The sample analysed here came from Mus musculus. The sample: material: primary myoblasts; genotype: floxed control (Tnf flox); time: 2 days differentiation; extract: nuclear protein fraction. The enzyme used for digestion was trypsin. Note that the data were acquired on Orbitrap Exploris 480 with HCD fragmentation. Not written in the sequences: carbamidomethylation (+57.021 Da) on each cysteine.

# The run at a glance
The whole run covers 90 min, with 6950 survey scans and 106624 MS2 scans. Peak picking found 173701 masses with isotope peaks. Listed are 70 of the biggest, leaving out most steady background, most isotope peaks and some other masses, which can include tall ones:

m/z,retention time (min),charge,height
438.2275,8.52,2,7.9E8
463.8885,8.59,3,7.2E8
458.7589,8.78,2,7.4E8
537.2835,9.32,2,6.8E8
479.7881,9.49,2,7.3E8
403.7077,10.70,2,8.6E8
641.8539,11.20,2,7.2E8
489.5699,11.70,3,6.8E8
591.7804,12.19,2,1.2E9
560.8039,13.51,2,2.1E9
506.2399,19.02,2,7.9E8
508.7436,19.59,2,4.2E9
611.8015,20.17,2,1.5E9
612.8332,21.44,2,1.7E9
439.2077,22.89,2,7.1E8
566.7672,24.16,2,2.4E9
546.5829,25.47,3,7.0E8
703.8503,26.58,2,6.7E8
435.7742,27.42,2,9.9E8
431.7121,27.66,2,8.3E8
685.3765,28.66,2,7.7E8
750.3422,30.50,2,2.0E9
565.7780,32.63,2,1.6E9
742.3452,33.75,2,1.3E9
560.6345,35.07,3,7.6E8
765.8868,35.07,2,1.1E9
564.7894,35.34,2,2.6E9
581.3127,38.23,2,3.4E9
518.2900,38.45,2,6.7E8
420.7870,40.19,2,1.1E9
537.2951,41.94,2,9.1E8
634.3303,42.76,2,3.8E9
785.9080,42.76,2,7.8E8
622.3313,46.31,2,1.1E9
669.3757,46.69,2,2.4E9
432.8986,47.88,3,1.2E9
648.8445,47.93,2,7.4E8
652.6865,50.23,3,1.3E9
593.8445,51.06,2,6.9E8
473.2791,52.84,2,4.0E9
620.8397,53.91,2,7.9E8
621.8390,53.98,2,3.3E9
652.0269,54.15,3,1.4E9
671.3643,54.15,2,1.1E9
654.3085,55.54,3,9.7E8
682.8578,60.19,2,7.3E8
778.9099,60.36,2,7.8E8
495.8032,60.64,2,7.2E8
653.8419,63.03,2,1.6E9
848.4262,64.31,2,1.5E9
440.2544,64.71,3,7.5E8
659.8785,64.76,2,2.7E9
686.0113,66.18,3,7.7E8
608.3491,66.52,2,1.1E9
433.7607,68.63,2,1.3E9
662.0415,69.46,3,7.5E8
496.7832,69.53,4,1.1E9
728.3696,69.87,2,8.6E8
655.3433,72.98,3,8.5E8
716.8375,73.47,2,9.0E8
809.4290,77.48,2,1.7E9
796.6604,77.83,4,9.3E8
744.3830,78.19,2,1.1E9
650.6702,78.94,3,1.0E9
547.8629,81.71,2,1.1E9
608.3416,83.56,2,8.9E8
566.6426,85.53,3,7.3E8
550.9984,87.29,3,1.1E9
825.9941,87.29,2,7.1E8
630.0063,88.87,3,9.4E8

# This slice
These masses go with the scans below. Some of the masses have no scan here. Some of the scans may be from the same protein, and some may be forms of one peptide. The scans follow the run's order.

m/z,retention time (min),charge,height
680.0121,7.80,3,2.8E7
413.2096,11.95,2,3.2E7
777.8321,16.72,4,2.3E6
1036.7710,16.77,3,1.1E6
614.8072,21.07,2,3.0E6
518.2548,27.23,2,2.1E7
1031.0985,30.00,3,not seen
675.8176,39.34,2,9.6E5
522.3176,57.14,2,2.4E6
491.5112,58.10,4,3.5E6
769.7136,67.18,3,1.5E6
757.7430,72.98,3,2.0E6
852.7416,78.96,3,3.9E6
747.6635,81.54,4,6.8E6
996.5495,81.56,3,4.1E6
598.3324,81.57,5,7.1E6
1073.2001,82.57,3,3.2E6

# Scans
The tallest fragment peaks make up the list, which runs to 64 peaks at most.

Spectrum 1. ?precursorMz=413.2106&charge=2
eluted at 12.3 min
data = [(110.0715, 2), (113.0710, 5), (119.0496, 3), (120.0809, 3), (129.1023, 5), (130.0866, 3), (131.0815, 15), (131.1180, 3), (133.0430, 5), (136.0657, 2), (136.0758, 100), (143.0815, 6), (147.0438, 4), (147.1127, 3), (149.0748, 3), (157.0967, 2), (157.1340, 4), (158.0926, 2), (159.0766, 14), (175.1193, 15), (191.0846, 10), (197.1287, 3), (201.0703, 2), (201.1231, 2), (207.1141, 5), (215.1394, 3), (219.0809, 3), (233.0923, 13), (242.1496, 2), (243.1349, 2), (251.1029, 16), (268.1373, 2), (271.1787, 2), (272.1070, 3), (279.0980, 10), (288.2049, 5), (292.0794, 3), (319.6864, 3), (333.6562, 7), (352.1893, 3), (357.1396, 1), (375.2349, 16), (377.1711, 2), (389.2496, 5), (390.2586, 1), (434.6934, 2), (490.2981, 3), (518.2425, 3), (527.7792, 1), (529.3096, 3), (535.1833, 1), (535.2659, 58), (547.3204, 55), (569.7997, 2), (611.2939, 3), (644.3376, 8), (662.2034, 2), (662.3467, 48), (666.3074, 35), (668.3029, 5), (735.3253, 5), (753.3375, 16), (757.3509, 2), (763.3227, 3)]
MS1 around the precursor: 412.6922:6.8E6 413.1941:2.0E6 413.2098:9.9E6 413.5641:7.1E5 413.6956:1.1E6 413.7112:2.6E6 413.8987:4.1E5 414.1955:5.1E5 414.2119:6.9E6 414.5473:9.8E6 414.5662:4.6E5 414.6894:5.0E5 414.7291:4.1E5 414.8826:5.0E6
Proposed peptide: YDGTTLR, confident
Explained peaks: 136.0758 (Imm-Y); 547.3204 (y5); 662.3467 (y6); 251.1029 (a2); 131.0815 (internal GT-CO); 175.1193 (y1); 159.0766 (internal GT); 279.0980 (b2); 644.3376 (y6-H2O); 288.2049 (y2); 389.2496 (y3); 490.2981 (y4); 197.1287 (internal TL-H2O); 529.3096 (y5-H2O); 215.1394 (internal TL); 158.0926 (y1-NH3); 271.1787 (y2-NH3)

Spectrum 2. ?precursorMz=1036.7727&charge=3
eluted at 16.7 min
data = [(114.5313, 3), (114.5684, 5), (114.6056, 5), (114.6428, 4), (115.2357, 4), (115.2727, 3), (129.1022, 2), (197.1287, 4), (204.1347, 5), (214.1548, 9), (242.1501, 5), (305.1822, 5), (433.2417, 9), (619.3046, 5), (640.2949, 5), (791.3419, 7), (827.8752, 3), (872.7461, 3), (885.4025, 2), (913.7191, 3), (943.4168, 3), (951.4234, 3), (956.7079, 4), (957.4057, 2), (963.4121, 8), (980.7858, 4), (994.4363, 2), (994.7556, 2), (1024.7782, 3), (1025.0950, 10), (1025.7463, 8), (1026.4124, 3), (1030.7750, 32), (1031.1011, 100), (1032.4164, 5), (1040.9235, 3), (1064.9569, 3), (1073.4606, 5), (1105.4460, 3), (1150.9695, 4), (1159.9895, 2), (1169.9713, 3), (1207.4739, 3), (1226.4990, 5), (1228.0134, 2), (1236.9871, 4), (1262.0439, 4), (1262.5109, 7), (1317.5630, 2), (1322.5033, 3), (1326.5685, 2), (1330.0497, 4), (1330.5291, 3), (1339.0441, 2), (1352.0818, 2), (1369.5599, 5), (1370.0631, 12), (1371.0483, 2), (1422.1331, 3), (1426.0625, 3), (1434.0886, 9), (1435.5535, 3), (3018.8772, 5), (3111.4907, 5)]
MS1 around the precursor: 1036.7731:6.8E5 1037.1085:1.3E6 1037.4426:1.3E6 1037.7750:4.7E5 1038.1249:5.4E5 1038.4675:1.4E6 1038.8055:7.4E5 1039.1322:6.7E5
Proposed peptide: QLESQALEEKERDDDDEDGDGDADGATGK, confident
Explained peaks: 1031.1011 (p-NH3+++); 1030.7750 (p-H2O+++); 1370.0631 (y26++ 13C); 214.1548 (a2); 433.2417 (y5); 1434.0886 (y27++); 963.4121 (y11); 204.1347 (y2); 242.1501 (b2); 640.2949 (b6-NH3); 305.1822 (y3); 1369.5599 (y26++); 1073.4606 (b18++); 1226.4990 (y23++); 619.3046 (y7); 1150.9695 (b20-NH3++); 1236.9871 (b22-NH3++); 1064.9569 (b18-NH3++); 1207.4739 (y13); 1105.4460 (y21++); 1322.5033 (y14); 827.8752 (b14-NH3++); 951.4234 (b16++); 1040.9235 (y20++); 1169.9713 (y22++); 129.1022 (y1-H2O); 885.4025 (b15-NH3++)

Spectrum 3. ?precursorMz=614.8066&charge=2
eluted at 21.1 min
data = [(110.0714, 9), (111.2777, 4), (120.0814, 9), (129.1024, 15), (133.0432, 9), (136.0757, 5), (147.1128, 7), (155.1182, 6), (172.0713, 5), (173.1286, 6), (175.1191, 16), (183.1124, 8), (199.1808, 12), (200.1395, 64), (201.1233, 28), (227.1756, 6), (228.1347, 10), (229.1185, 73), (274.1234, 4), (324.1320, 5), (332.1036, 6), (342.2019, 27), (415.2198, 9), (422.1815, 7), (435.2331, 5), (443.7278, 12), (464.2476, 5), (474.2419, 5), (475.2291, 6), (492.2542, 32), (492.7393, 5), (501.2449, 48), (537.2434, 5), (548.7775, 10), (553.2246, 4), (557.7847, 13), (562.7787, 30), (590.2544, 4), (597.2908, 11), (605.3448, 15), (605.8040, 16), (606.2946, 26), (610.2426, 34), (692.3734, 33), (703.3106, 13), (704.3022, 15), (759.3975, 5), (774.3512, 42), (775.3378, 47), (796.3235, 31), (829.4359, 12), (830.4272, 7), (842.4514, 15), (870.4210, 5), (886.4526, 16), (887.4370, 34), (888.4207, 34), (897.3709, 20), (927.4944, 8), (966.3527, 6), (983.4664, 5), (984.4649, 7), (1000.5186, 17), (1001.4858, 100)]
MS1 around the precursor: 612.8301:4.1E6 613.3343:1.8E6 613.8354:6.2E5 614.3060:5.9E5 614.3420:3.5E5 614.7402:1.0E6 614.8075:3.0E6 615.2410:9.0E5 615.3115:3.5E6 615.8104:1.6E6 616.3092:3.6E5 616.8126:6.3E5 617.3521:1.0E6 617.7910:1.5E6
Proposed peptide: NLN(deam)GHSIGPYR, confident
Explained peaks: 1001.4858 (y9); 229.1185 (internal LN(deam)); 200.1395 (a2); 501.2449 (y9++); 692.3734 (y6); 492.2542 (y4); 201.1233 (internal SI); 606.2946 (p-NH3++); 175.1191 (y1); 886.4526 (y8); 605.8040 (p-H2O++); 605.3448 (y5); 557.7847 (y10++); 443.7278 (y8++); 829.4359 (y7); 548.7775 (y10-H2O++); 228.1347 (b2); 415.2198 (y7++); 110.0714 (Imm-H); 183.1124 (internal SI-H2O); 984.4649 (y9-NH3); 475.2291 (y4-NH3); 173.1286 (internal SI-CO); 492.7393 (y9-NH3++); 537.2434 (b5); 435.2331 (y3); 983.4664 (y9-H2O); 136.0757 (Imm-Y)

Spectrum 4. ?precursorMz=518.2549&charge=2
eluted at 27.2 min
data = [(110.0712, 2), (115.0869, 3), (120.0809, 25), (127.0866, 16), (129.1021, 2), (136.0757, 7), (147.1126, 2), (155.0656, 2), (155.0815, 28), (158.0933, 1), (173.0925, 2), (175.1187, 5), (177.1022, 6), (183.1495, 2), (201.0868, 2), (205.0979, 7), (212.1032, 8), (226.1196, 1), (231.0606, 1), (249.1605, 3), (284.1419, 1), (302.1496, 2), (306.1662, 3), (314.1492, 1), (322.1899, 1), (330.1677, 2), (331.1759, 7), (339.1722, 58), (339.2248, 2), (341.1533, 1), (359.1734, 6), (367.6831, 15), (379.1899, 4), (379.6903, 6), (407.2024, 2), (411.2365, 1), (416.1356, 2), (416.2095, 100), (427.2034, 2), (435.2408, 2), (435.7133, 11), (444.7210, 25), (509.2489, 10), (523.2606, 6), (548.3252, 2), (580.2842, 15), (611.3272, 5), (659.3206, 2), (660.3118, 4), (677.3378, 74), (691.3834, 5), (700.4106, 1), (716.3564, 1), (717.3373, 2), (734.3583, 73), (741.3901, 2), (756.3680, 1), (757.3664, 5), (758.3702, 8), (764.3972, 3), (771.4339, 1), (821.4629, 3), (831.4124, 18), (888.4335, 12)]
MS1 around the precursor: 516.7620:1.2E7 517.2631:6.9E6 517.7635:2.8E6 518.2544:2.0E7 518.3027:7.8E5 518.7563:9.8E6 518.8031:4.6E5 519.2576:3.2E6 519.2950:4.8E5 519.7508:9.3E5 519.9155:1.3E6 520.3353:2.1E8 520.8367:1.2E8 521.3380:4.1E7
Proposed peptide: none found

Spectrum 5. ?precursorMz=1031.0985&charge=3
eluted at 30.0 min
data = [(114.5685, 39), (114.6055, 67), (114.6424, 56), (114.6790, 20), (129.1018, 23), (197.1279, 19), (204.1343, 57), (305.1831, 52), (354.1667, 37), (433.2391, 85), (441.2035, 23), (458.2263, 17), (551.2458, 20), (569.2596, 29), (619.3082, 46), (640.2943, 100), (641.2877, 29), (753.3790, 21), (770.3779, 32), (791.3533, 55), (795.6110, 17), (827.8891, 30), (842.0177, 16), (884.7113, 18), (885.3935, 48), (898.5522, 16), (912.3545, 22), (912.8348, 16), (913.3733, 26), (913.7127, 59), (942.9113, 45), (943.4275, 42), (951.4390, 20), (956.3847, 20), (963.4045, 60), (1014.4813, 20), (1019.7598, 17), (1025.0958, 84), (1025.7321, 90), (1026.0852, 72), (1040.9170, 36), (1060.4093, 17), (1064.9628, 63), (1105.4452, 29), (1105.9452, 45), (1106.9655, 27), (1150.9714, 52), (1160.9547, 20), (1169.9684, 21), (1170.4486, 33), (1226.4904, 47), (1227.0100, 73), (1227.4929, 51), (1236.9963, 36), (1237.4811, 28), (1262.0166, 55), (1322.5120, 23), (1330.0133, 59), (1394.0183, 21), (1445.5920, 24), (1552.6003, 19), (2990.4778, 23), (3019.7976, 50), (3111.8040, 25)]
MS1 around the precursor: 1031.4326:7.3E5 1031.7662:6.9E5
Against scan 2, the neutral mass is about 17.02 Da lighter. The peaks in common include that scan's y5, y7, y11, y14, y20++, y21++, y22++ and y23++. Shifted by that mass, divided by the ion's charge: scan 2's b16++ to 942.9113, b18++ to 1064.9628.
Proposed peptide: (pyro)-QLESQALEEKERDDDDEDGDGDADGATGK, confident
Explained peaks: 640.2943 (b6); 433.2391 (y5); 1025.0958 (p-H2O+++); 1064.9628 (b18++); 963.4045 (y11); 913.7127 (y26+++ 13C); 1330.0133 (b24++); 204.1343 (y2); 791.3533 (y9); 1262.0166 (y24++); 305.1831 (y3); 1150.9714 (b20++); 885.3935 (b15++); 1226.4904 (y23++); 619.3082 (y7); 1105.9452 (y21++ 13C); 942.9113 (b16++); 354.1667 (b3); 1040.9170 (y20++); 1236.9963 (b22++); 770.3779 (b13++); 827.8891 (b14++); 1105.4452 (y21++); 569.2596 (b5); 913.3733 (y26+++); 441.2035 (b4); 129.1018 (y1-H2O); 1322.5120 (y14); 912.3545 (y18++); 753.3790 (b7); 1169.9684 (y22++); 551.2458 (b5-H2O); 1160.9547 (y22-H2O++); 197.1279 (a2); 458.2263 (internal LESQ); 1060.4093 (y12-H2O)

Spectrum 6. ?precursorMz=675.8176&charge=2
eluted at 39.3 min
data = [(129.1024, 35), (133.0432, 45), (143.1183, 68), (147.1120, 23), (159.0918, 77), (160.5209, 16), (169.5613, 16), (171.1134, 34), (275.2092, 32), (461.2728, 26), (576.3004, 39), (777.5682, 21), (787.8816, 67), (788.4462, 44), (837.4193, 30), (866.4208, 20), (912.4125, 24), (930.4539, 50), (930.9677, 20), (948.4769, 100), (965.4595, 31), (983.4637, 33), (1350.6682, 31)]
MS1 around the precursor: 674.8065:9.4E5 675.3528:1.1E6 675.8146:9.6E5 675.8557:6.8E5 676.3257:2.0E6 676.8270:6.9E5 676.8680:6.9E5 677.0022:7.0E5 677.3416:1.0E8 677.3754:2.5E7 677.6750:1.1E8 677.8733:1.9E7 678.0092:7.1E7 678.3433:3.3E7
Proposed peptide: no peptide assigned

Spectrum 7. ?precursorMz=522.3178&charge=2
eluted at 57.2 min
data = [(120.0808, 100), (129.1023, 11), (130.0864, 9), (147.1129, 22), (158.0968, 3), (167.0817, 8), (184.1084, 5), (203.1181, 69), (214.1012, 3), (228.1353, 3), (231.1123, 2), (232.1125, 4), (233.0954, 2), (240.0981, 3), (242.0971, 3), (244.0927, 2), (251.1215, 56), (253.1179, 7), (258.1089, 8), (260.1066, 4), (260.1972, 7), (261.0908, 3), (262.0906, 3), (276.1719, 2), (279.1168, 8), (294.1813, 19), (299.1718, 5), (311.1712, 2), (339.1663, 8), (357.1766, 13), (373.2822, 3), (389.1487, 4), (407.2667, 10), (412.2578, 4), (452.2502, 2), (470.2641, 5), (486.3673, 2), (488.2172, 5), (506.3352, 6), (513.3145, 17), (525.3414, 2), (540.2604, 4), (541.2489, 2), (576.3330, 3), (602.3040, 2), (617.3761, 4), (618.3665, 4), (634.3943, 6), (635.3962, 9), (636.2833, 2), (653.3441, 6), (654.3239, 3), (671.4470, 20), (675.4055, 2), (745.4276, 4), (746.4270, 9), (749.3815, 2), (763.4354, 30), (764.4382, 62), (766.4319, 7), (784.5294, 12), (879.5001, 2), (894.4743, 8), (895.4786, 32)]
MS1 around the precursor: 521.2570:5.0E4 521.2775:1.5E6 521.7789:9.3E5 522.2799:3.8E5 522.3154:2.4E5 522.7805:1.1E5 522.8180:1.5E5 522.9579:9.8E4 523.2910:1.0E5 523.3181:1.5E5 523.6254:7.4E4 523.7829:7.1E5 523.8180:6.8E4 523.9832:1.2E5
Proposed peptide: QMIGQIILK, confident
Explained peaks: 147.1129 (y1); 671.4470 (y6); 513.3145 (p-H2O++); 784.5294 (y7); 129.1023 (y1-H2O); 130.0864 (y1-NH3); 766.4319 (b7-H2O); 260.1972 (y2); 653.3441 (b6-H2O); 232.1125 (a2); 260.1066 (b2); 540.2604 (b5-H2O); 242.0971 (b2-H2O); 373.2822 (y3); 654.3239 (b6-NH3); 486.3673 (y4); 541.2489 (b5-NH3)

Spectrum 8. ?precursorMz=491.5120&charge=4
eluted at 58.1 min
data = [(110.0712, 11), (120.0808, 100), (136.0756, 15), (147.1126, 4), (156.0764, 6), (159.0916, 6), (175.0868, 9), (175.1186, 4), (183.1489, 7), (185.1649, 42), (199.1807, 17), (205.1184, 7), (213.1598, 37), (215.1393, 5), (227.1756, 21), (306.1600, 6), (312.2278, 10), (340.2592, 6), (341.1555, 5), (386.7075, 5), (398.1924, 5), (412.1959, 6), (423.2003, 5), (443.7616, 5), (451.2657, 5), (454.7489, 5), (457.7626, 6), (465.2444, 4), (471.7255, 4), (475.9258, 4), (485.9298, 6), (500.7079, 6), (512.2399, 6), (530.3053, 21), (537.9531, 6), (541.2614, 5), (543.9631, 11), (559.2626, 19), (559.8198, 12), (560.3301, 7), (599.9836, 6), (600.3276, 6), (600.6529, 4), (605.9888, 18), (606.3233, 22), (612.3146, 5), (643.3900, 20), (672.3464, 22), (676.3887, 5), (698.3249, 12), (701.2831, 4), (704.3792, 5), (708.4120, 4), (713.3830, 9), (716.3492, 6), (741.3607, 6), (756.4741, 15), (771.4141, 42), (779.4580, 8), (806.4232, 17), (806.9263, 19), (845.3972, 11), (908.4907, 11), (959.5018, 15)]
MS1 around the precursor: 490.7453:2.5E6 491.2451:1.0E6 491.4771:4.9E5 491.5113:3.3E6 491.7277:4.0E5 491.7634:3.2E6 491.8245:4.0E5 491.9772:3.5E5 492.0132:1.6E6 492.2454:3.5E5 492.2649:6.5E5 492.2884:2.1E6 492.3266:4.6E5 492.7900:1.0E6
Proposed peptide: FWRPEEPLEAIRPHVS, confident
Explained peaks: 120.0808 (Imm-F); 606.3233 (y15+++ 13C); 806.9263 (y14-NH3++); 605.9888 (y15+++); 806.4232 (y14-H2O++); 559.8198 (y10++); 543.9631 (y14+++); 908.4907 (y8); 845.3972 (b6); 110.0712 (Imm-H); 779.4580 (y7); 205.1184 (y2); 159.0916 (Imm-W); 306.1600 (a2); 716.3492 (b5); 423.2003 (b6++); 454.7489 (y8++); 471.7255 (b7++); 708.4120 (y6)

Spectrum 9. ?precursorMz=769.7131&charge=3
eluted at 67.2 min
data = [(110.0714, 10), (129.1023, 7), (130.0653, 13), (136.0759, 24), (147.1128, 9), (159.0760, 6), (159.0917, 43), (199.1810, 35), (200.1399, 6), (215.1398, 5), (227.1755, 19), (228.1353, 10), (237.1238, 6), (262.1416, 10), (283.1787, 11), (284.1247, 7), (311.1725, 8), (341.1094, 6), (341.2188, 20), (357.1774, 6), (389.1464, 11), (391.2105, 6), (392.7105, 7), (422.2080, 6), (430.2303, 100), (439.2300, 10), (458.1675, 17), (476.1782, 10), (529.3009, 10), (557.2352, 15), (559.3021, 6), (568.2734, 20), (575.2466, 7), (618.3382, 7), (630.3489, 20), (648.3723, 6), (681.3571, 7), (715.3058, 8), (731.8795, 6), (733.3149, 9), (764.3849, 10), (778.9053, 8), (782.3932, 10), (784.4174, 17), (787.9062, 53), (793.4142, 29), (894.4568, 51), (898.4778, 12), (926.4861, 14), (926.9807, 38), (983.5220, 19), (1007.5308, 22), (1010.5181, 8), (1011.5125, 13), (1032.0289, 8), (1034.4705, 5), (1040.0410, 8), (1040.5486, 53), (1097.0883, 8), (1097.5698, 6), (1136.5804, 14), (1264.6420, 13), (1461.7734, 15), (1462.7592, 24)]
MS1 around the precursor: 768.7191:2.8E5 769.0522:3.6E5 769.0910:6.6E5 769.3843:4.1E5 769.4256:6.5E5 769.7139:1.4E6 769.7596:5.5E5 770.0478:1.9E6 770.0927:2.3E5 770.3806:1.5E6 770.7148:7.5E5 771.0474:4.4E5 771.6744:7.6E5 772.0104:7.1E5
Proposed peptide: SDWSVGTPGGVQEITYTVPADK, confident
Explained peaks: 430.2303 (y4); 787.9062 (y15++); 894.4568 (y8); 159.0917 (Imm-W); 793.4142 (y7); 136.0759 (Imm-Y); 630.3489 (y6); 568.2734 (internal PGGVQE); 458.1675 (b4-H2O); 557.2352 (b5-H2O); 1136.5804 (y10); 1264.6420 (y11); 389.1464 (b3); 262.1416 (y2); 529.3009 (y5); 476.1782 (b4); 439.2300 (internal PGGVQ); 228.1353 (internal VQ); 147.1128 (y1); 733.3149 (b7); 778.9053 (y15-H2O++); 311.1725 (internal PGGV); 715.3058 (b7-H2O); 129.1023 (y1-H2O); 575.2466 (b5); 284.1247 (internal PAD); 357.1774 (internal VQE); 200.1399 (internal VQ-CO); 159.0760 (internal GT); 215.1398 (internal IT)

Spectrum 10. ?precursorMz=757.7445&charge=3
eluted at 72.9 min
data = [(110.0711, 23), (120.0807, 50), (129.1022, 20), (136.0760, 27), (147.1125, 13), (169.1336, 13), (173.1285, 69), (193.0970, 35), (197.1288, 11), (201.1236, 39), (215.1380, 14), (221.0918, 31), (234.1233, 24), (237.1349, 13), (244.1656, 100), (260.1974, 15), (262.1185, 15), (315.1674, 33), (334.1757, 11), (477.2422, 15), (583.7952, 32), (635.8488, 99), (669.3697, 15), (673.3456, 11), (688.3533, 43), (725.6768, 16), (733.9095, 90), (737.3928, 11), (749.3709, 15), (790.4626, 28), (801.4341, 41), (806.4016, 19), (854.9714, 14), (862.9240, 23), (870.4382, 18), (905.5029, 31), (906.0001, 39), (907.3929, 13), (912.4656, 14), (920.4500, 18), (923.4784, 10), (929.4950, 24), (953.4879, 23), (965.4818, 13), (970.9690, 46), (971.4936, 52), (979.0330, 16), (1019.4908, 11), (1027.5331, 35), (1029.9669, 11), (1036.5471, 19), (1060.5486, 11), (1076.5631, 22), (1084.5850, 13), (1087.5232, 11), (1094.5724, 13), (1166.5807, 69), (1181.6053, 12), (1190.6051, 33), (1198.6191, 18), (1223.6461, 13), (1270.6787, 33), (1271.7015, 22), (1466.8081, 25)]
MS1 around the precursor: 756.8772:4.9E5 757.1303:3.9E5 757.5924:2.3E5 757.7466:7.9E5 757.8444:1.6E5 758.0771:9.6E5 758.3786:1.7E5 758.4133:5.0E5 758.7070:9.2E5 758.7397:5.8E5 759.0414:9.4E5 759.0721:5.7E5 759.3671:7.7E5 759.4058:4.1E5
Proposed peptide: SLNFTEIPVPLHDGHITGVPK, confident
Explained peaks: 244.1656 (y2); 635.8488 (y12++); 733.9095 (y14++); 173.1285 (a2); 120.0807 (Imm-F); 201.1236 (b2); 906.0001 (y17++ 13C); 1027.5331 (y19-NH3++); 315.1674 (b3); 1270.6787 (y12); 905.5029 (y17++); 790.4626 (y15++); 1466.8081 (y14); 234.1233 (internal NF-CO); 110.0711 (Imm-H); 129.1022 (y1-H2O); 979.0330 (y18++); 262.1185 (internal NF); 215.1380 (internal IT); 854.9714 (y16++); 169.1336 (internal PV-CO); 147.1125 (y1); 1060.5486 (y10); 197.1288 (internal PV)
Likely co-fragmented peptide: AALHLYSNTLNFQISEVEPK/3 at m/z 758.73, with 669.3697 (b6); 688.3533 (y6); 801.4341 (y7); 929.4950 (y8); 971.4936 (b9); 1076.5631 (y9); 1084.5850 (b10); 1190.6051 (y10); 1198.6191 (b11)

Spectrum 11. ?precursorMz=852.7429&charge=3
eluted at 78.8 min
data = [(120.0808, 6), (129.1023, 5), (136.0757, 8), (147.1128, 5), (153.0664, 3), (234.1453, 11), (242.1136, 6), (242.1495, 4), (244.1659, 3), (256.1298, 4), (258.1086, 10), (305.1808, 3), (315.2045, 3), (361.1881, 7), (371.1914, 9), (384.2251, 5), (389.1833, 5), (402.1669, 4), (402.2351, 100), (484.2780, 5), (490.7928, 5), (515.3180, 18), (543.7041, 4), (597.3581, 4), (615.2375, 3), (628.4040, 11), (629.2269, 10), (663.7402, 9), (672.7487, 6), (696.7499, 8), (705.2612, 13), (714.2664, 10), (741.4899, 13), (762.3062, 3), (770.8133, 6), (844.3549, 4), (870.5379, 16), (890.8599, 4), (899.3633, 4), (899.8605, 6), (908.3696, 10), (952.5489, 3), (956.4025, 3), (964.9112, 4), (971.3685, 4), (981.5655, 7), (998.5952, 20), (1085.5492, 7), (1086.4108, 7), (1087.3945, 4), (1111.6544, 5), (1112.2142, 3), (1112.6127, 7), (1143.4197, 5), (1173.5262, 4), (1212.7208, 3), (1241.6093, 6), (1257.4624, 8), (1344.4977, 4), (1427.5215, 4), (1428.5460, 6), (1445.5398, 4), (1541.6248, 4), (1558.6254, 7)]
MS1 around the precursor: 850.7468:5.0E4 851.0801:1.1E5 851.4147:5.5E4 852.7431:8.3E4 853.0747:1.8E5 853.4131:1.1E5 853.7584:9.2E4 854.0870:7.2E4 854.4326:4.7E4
Proposed peptide: N(deam)GPGFHNDMDGNSTIQELLIPASK, probable
Explained peaks: 402.2351 (y4); 998.5952 (y9); 515.3180 (y5); 870.5379 (y8); 741.4899 (y7); 628.4040 (y6); 234.1453 (y2); 714.2664 (b14-H2O++); 908.3696 (b17++); 629.2269 (b12++); 258.1086 (internal QE); 371.1914 (internal IQE); 663.7402 (b13-H2O++); 1257.4624 (b12); 1558.6254 (b15); 981.5655 (y9-NH3); 1086.4108 (b10); 120.0808 (Imm-F); 242.1136 (a3); 770.8133 (b15-H2O++); 899.8605 (b17-NH3++); 672.7487 (b13++); 1143.4197 (b11); 129.1023 (y1-H2O); 490.7928 (y9-H2O++); 484.2780 (internal IQEL); 384.2251 (y4-H2O); 147.1128 (y1); 964.9112 (b18++); 543.7041 (b10++); 971.3685 (b9); 256.1298 (internal PAS); 1445.5398 (b14); 242.1495 (internal IQ); 1344.4977 (b13); 1427.5215 (b14-H2O); 899.3633 (b17-H2O++); 1212.7208 (y11); 305.1808 (y3); 956.4025 (b18-NH3++)

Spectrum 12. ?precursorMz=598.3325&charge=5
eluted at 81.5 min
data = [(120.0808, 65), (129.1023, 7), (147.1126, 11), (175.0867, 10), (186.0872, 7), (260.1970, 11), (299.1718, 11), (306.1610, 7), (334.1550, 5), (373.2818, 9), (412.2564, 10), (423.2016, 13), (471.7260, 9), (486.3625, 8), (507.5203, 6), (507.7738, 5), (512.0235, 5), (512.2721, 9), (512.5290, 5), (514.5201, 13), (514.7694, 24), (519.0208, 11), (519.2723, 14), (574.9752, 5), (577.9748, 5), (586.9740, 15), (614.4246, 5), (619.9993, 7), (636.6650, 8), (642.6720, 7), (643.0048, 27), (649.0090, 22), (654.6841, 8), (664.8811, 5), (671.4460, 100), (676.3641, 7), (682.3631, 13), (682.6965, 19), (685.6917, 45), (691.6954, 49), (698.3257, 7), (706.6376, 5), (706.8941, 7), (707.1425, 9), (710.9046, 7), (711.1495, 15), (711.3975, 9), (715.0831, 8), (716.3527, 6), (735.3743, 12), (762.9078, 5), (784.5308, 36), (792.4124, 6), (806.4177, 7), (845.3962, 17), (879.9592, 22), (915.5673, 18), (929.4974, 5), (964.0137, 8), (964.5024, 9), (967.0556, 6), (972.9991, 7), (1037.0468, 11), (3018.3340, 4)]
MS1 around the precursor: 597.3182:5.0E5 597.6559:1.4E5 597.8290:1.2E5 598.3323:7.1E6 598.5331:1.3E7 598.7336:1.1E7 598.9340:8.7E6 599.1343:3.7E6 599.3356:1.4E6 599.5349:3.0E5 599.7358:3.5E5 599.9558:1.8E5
Relative to scan 8, this peptide measures about 1024.61 Da heavier. Recurring here: that scan's b5, b6, b6++ and b7++. Moved by the same mass, divided by the ion's charge: that scan's y8++ to 967.0556 (y17++ here).
Proposed peptide: FWRPEEPLEAIRPHVSQMIGQIILK, confident
Explained peaks: 671.4460 (y6); 120.0808 (Imm-F); 691.6954 (b17+++); 784.5308 (y7); 649.0090 (b16+++); 879.9592 (b14++); 915.5673 (y8); 845.3962 (b6); 586.9740 (b14+++); 423.2016 (b6++); 735.3743 (b18+++); 1037.0468 (b17++); 299.1718 (internal IGQ); 260.1970 (y2); 147.1126 (y1); 412.2564 (internal IGQI); 964.5024 (b16-NH3++); 471.7260 (b7++); 373.2818 (y3); 715.0831 (y19+++); 486.3625 (y4); 964.0137 (b16-H2O++); 186.0872 (internal GQ); 619.9993 (b15+++); 129.1023 (y1-H2O); 972.9991 (b16++); 306.1610 (a2); 967.0556 (y17++); 716.3527 (b5); 762.9078 (b12++); 334.1550 (b2); 929.4974 (b15++); 614.4246 (y5)

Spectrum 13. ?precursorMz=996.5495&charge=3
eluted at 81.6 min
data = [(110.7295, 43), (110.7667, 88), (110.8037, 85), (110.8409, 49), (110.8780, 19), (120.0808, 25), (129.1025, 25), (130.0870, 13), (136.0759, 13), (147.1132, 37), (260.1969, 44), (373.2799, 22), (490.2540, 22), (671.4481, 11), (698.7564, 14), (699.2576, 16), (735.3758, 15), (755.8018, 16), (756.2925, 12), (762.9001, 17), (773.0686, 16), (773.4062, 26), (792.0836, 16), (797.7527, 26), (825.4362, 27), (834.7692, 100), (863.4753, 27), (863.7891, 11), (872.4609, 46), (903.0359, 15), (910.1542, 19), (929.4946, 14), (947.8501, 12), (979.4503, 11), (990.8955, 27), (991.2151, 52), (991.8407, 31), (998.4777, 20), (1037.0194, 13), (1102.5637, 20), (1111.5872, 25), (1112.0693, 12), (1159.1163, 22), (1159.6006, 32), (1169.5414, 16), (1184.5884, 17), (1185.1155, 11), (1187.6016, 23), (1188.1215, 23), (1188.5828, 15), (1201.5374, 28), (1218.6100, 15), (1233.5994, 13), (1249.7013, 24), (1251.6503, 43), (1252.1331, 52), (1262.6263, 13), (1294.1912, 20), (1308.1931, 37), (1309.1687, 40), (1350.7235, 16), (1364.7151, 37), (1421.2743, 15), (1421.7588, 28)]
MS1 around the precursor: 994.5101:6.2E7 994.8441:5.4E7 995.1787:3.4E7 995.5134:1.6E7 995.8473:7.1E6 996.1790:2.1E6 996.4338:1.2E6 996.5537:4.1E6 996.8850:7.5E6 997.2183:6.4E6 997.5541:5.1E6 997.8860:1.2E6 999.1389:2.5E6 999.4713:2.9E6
Same neutral mass as scan 12, at another charge and at about the same time. Shared peaks include scan 12's b12++, b15++, y1, y2, y3 and y6.
Proposed peptide: FWRPEEPLEAIRPHVSQMIGQIILK, confident
Explained peaks: 260.1969 (y2); 1251.6503 (b21++); 1364.7151 (b23++); 147.1132 (y1); 1308.1931 (b22++); 129.1025 (y1-H2O); 120.0808 (Imm-F); 1249.7013 (y22++); 1187.6016 (b20++); 1159.1163 (b19++); 373.2799 (y3); 490.2540 (b3); 1102.5637 (b18++); 1184.5884 (b9); 762.9001 (b12++); 1421.2743 (b24++); 929.4946 (b15++); 1037.0194 (b17++); 130.0870 (y1-NH3); 671.4481 (y6)

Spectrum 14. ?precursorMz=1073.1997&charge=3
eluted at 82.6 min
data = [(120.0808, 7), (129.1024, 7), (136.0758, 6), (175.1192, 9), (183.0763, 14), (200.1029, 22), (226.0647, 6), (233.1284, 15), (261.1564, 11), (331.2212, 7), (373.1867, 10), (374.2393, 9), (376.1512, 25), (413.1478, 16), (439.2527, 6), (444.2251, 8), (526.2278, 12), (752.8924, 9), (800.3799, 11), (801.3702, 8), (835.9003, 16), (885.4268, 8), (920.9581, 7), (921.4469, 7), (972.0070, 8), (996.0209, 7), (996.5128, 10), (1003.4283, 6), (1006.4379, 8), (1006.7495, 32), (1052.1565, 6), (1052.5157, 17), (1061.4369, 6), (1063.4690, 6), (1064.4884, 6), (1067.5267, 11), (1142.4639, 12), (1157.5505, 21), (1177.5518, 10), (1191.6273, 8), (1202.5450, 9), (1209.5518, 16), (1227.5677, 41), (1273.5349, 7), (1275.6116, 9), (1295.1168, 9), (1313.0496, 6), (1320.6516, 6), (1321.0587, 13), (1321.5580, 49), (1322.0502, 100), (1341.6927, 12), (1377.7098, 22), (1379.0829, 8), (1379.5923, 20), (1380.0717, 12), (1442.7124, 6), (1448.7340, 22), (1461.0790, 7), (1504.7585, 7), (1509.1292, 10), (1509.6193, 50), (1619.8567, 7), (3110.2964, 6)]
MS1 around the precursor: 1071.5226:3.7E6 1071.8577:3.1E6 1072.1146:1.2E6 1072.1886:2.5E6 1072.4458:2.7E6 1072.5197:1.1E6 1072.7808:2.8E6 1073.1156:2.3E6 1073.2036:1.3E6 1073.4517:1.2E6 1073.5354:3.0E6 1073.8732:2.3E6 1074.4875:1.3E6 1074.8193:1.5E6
Proposed peptide: VDDEDKQHFIPFQAVAGENDFLQTVINK, probable
Explained peaks: 1227.5677 (b10); 1448.7340 (y13); 1377.7098 (y12); 1209.5518 (b10-H2O); 835.9003 (b14++); 1067.5267 (p-NH3+++); 261.1564 (y2); 800.3799 (b13++); 373.1867 (internal PFQ); 374.2393 (y3); 885.4268 (b15++); 1191.6273 (y10); 444.2251 (internal PFQA); 120.0808 (Imm-F); 920.9581 (b16++); 129.1024 (y1-H2O); 996.0209 (y18++)

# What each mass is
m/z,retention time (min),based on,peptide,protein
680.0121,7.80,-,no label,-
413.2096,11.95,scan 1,YDGTTLR,Dock1
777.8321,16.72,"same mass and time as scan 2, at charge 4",QLESQALEEKERDDDDEDGDGDADGATGK,Metap2
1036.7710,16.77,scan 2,QLESQALEEKERDDDDEDGDGDADGATGK,Metap2
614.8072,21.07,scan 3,NLN(deam)GHSIGPYR,Metap2
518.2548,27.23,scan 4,no label,-
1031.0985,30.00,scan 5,(pyro)-QLESQALEEKERDDDDEDGDGDADGATGK,Metap2
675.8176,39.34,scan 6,no label,-
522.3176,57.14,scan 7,QMIGQIILK,Gpx8
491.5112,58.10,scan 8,FWRPEEPLEAIRPHVS,Gpx8
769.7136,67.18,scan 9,SDWSVGTPGGVQEITYTVPADK,Fubp3
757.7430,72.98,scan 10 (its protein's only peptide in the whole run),SLNFTEIPVPLHDGHITGVPK,Jcad (rests on one peptide)
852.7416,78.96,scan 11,N(deam)GPGFHNDMDGNSTIQELLIPASK,Fubp3
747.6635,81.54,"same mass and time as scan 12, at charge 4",FWRPEEPLEAIRPHVSQMIGQIILK,Gpx8
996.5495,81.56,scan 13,FWRPEEPLEAIRPHVSQMIGQIILK,Gpx8
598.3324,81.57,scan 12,FWRPEEPLEAIRPHVSQMIGQIILK,Gpx8
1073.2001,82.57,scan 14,VDDEDKQHFIPFQAVAGENDFLQTVINK,Dock1

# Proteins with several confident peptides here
- Scans 1 and 14: 2 peptides of Dedicator of cytokinesis protein 1 (Dock1, Q8BUR4). These scans cover residues 340-367 and 539-545 of its 1865 residues.
- Scans 2, 3 and 5: 2 peptides of Methionine aminopeptidase 2 (Metap2, O08663). These scans cover residues 70-98 and 327-337 of its 478 residues.
- Scans 7, 8, 12 and 13: 3 peptides of Probable glutathione peroxidase 8 (Gpx8, Q9D7B7). These scans cover residues 180-204 of its 209 residues.
- Scans 9 and 11: 2 peptides of Far upstream element (FUSE) binding protein 3 (Fubp3, Q3TIX6). These scans cover residues 150-173 and 344-365 of its 575 residues.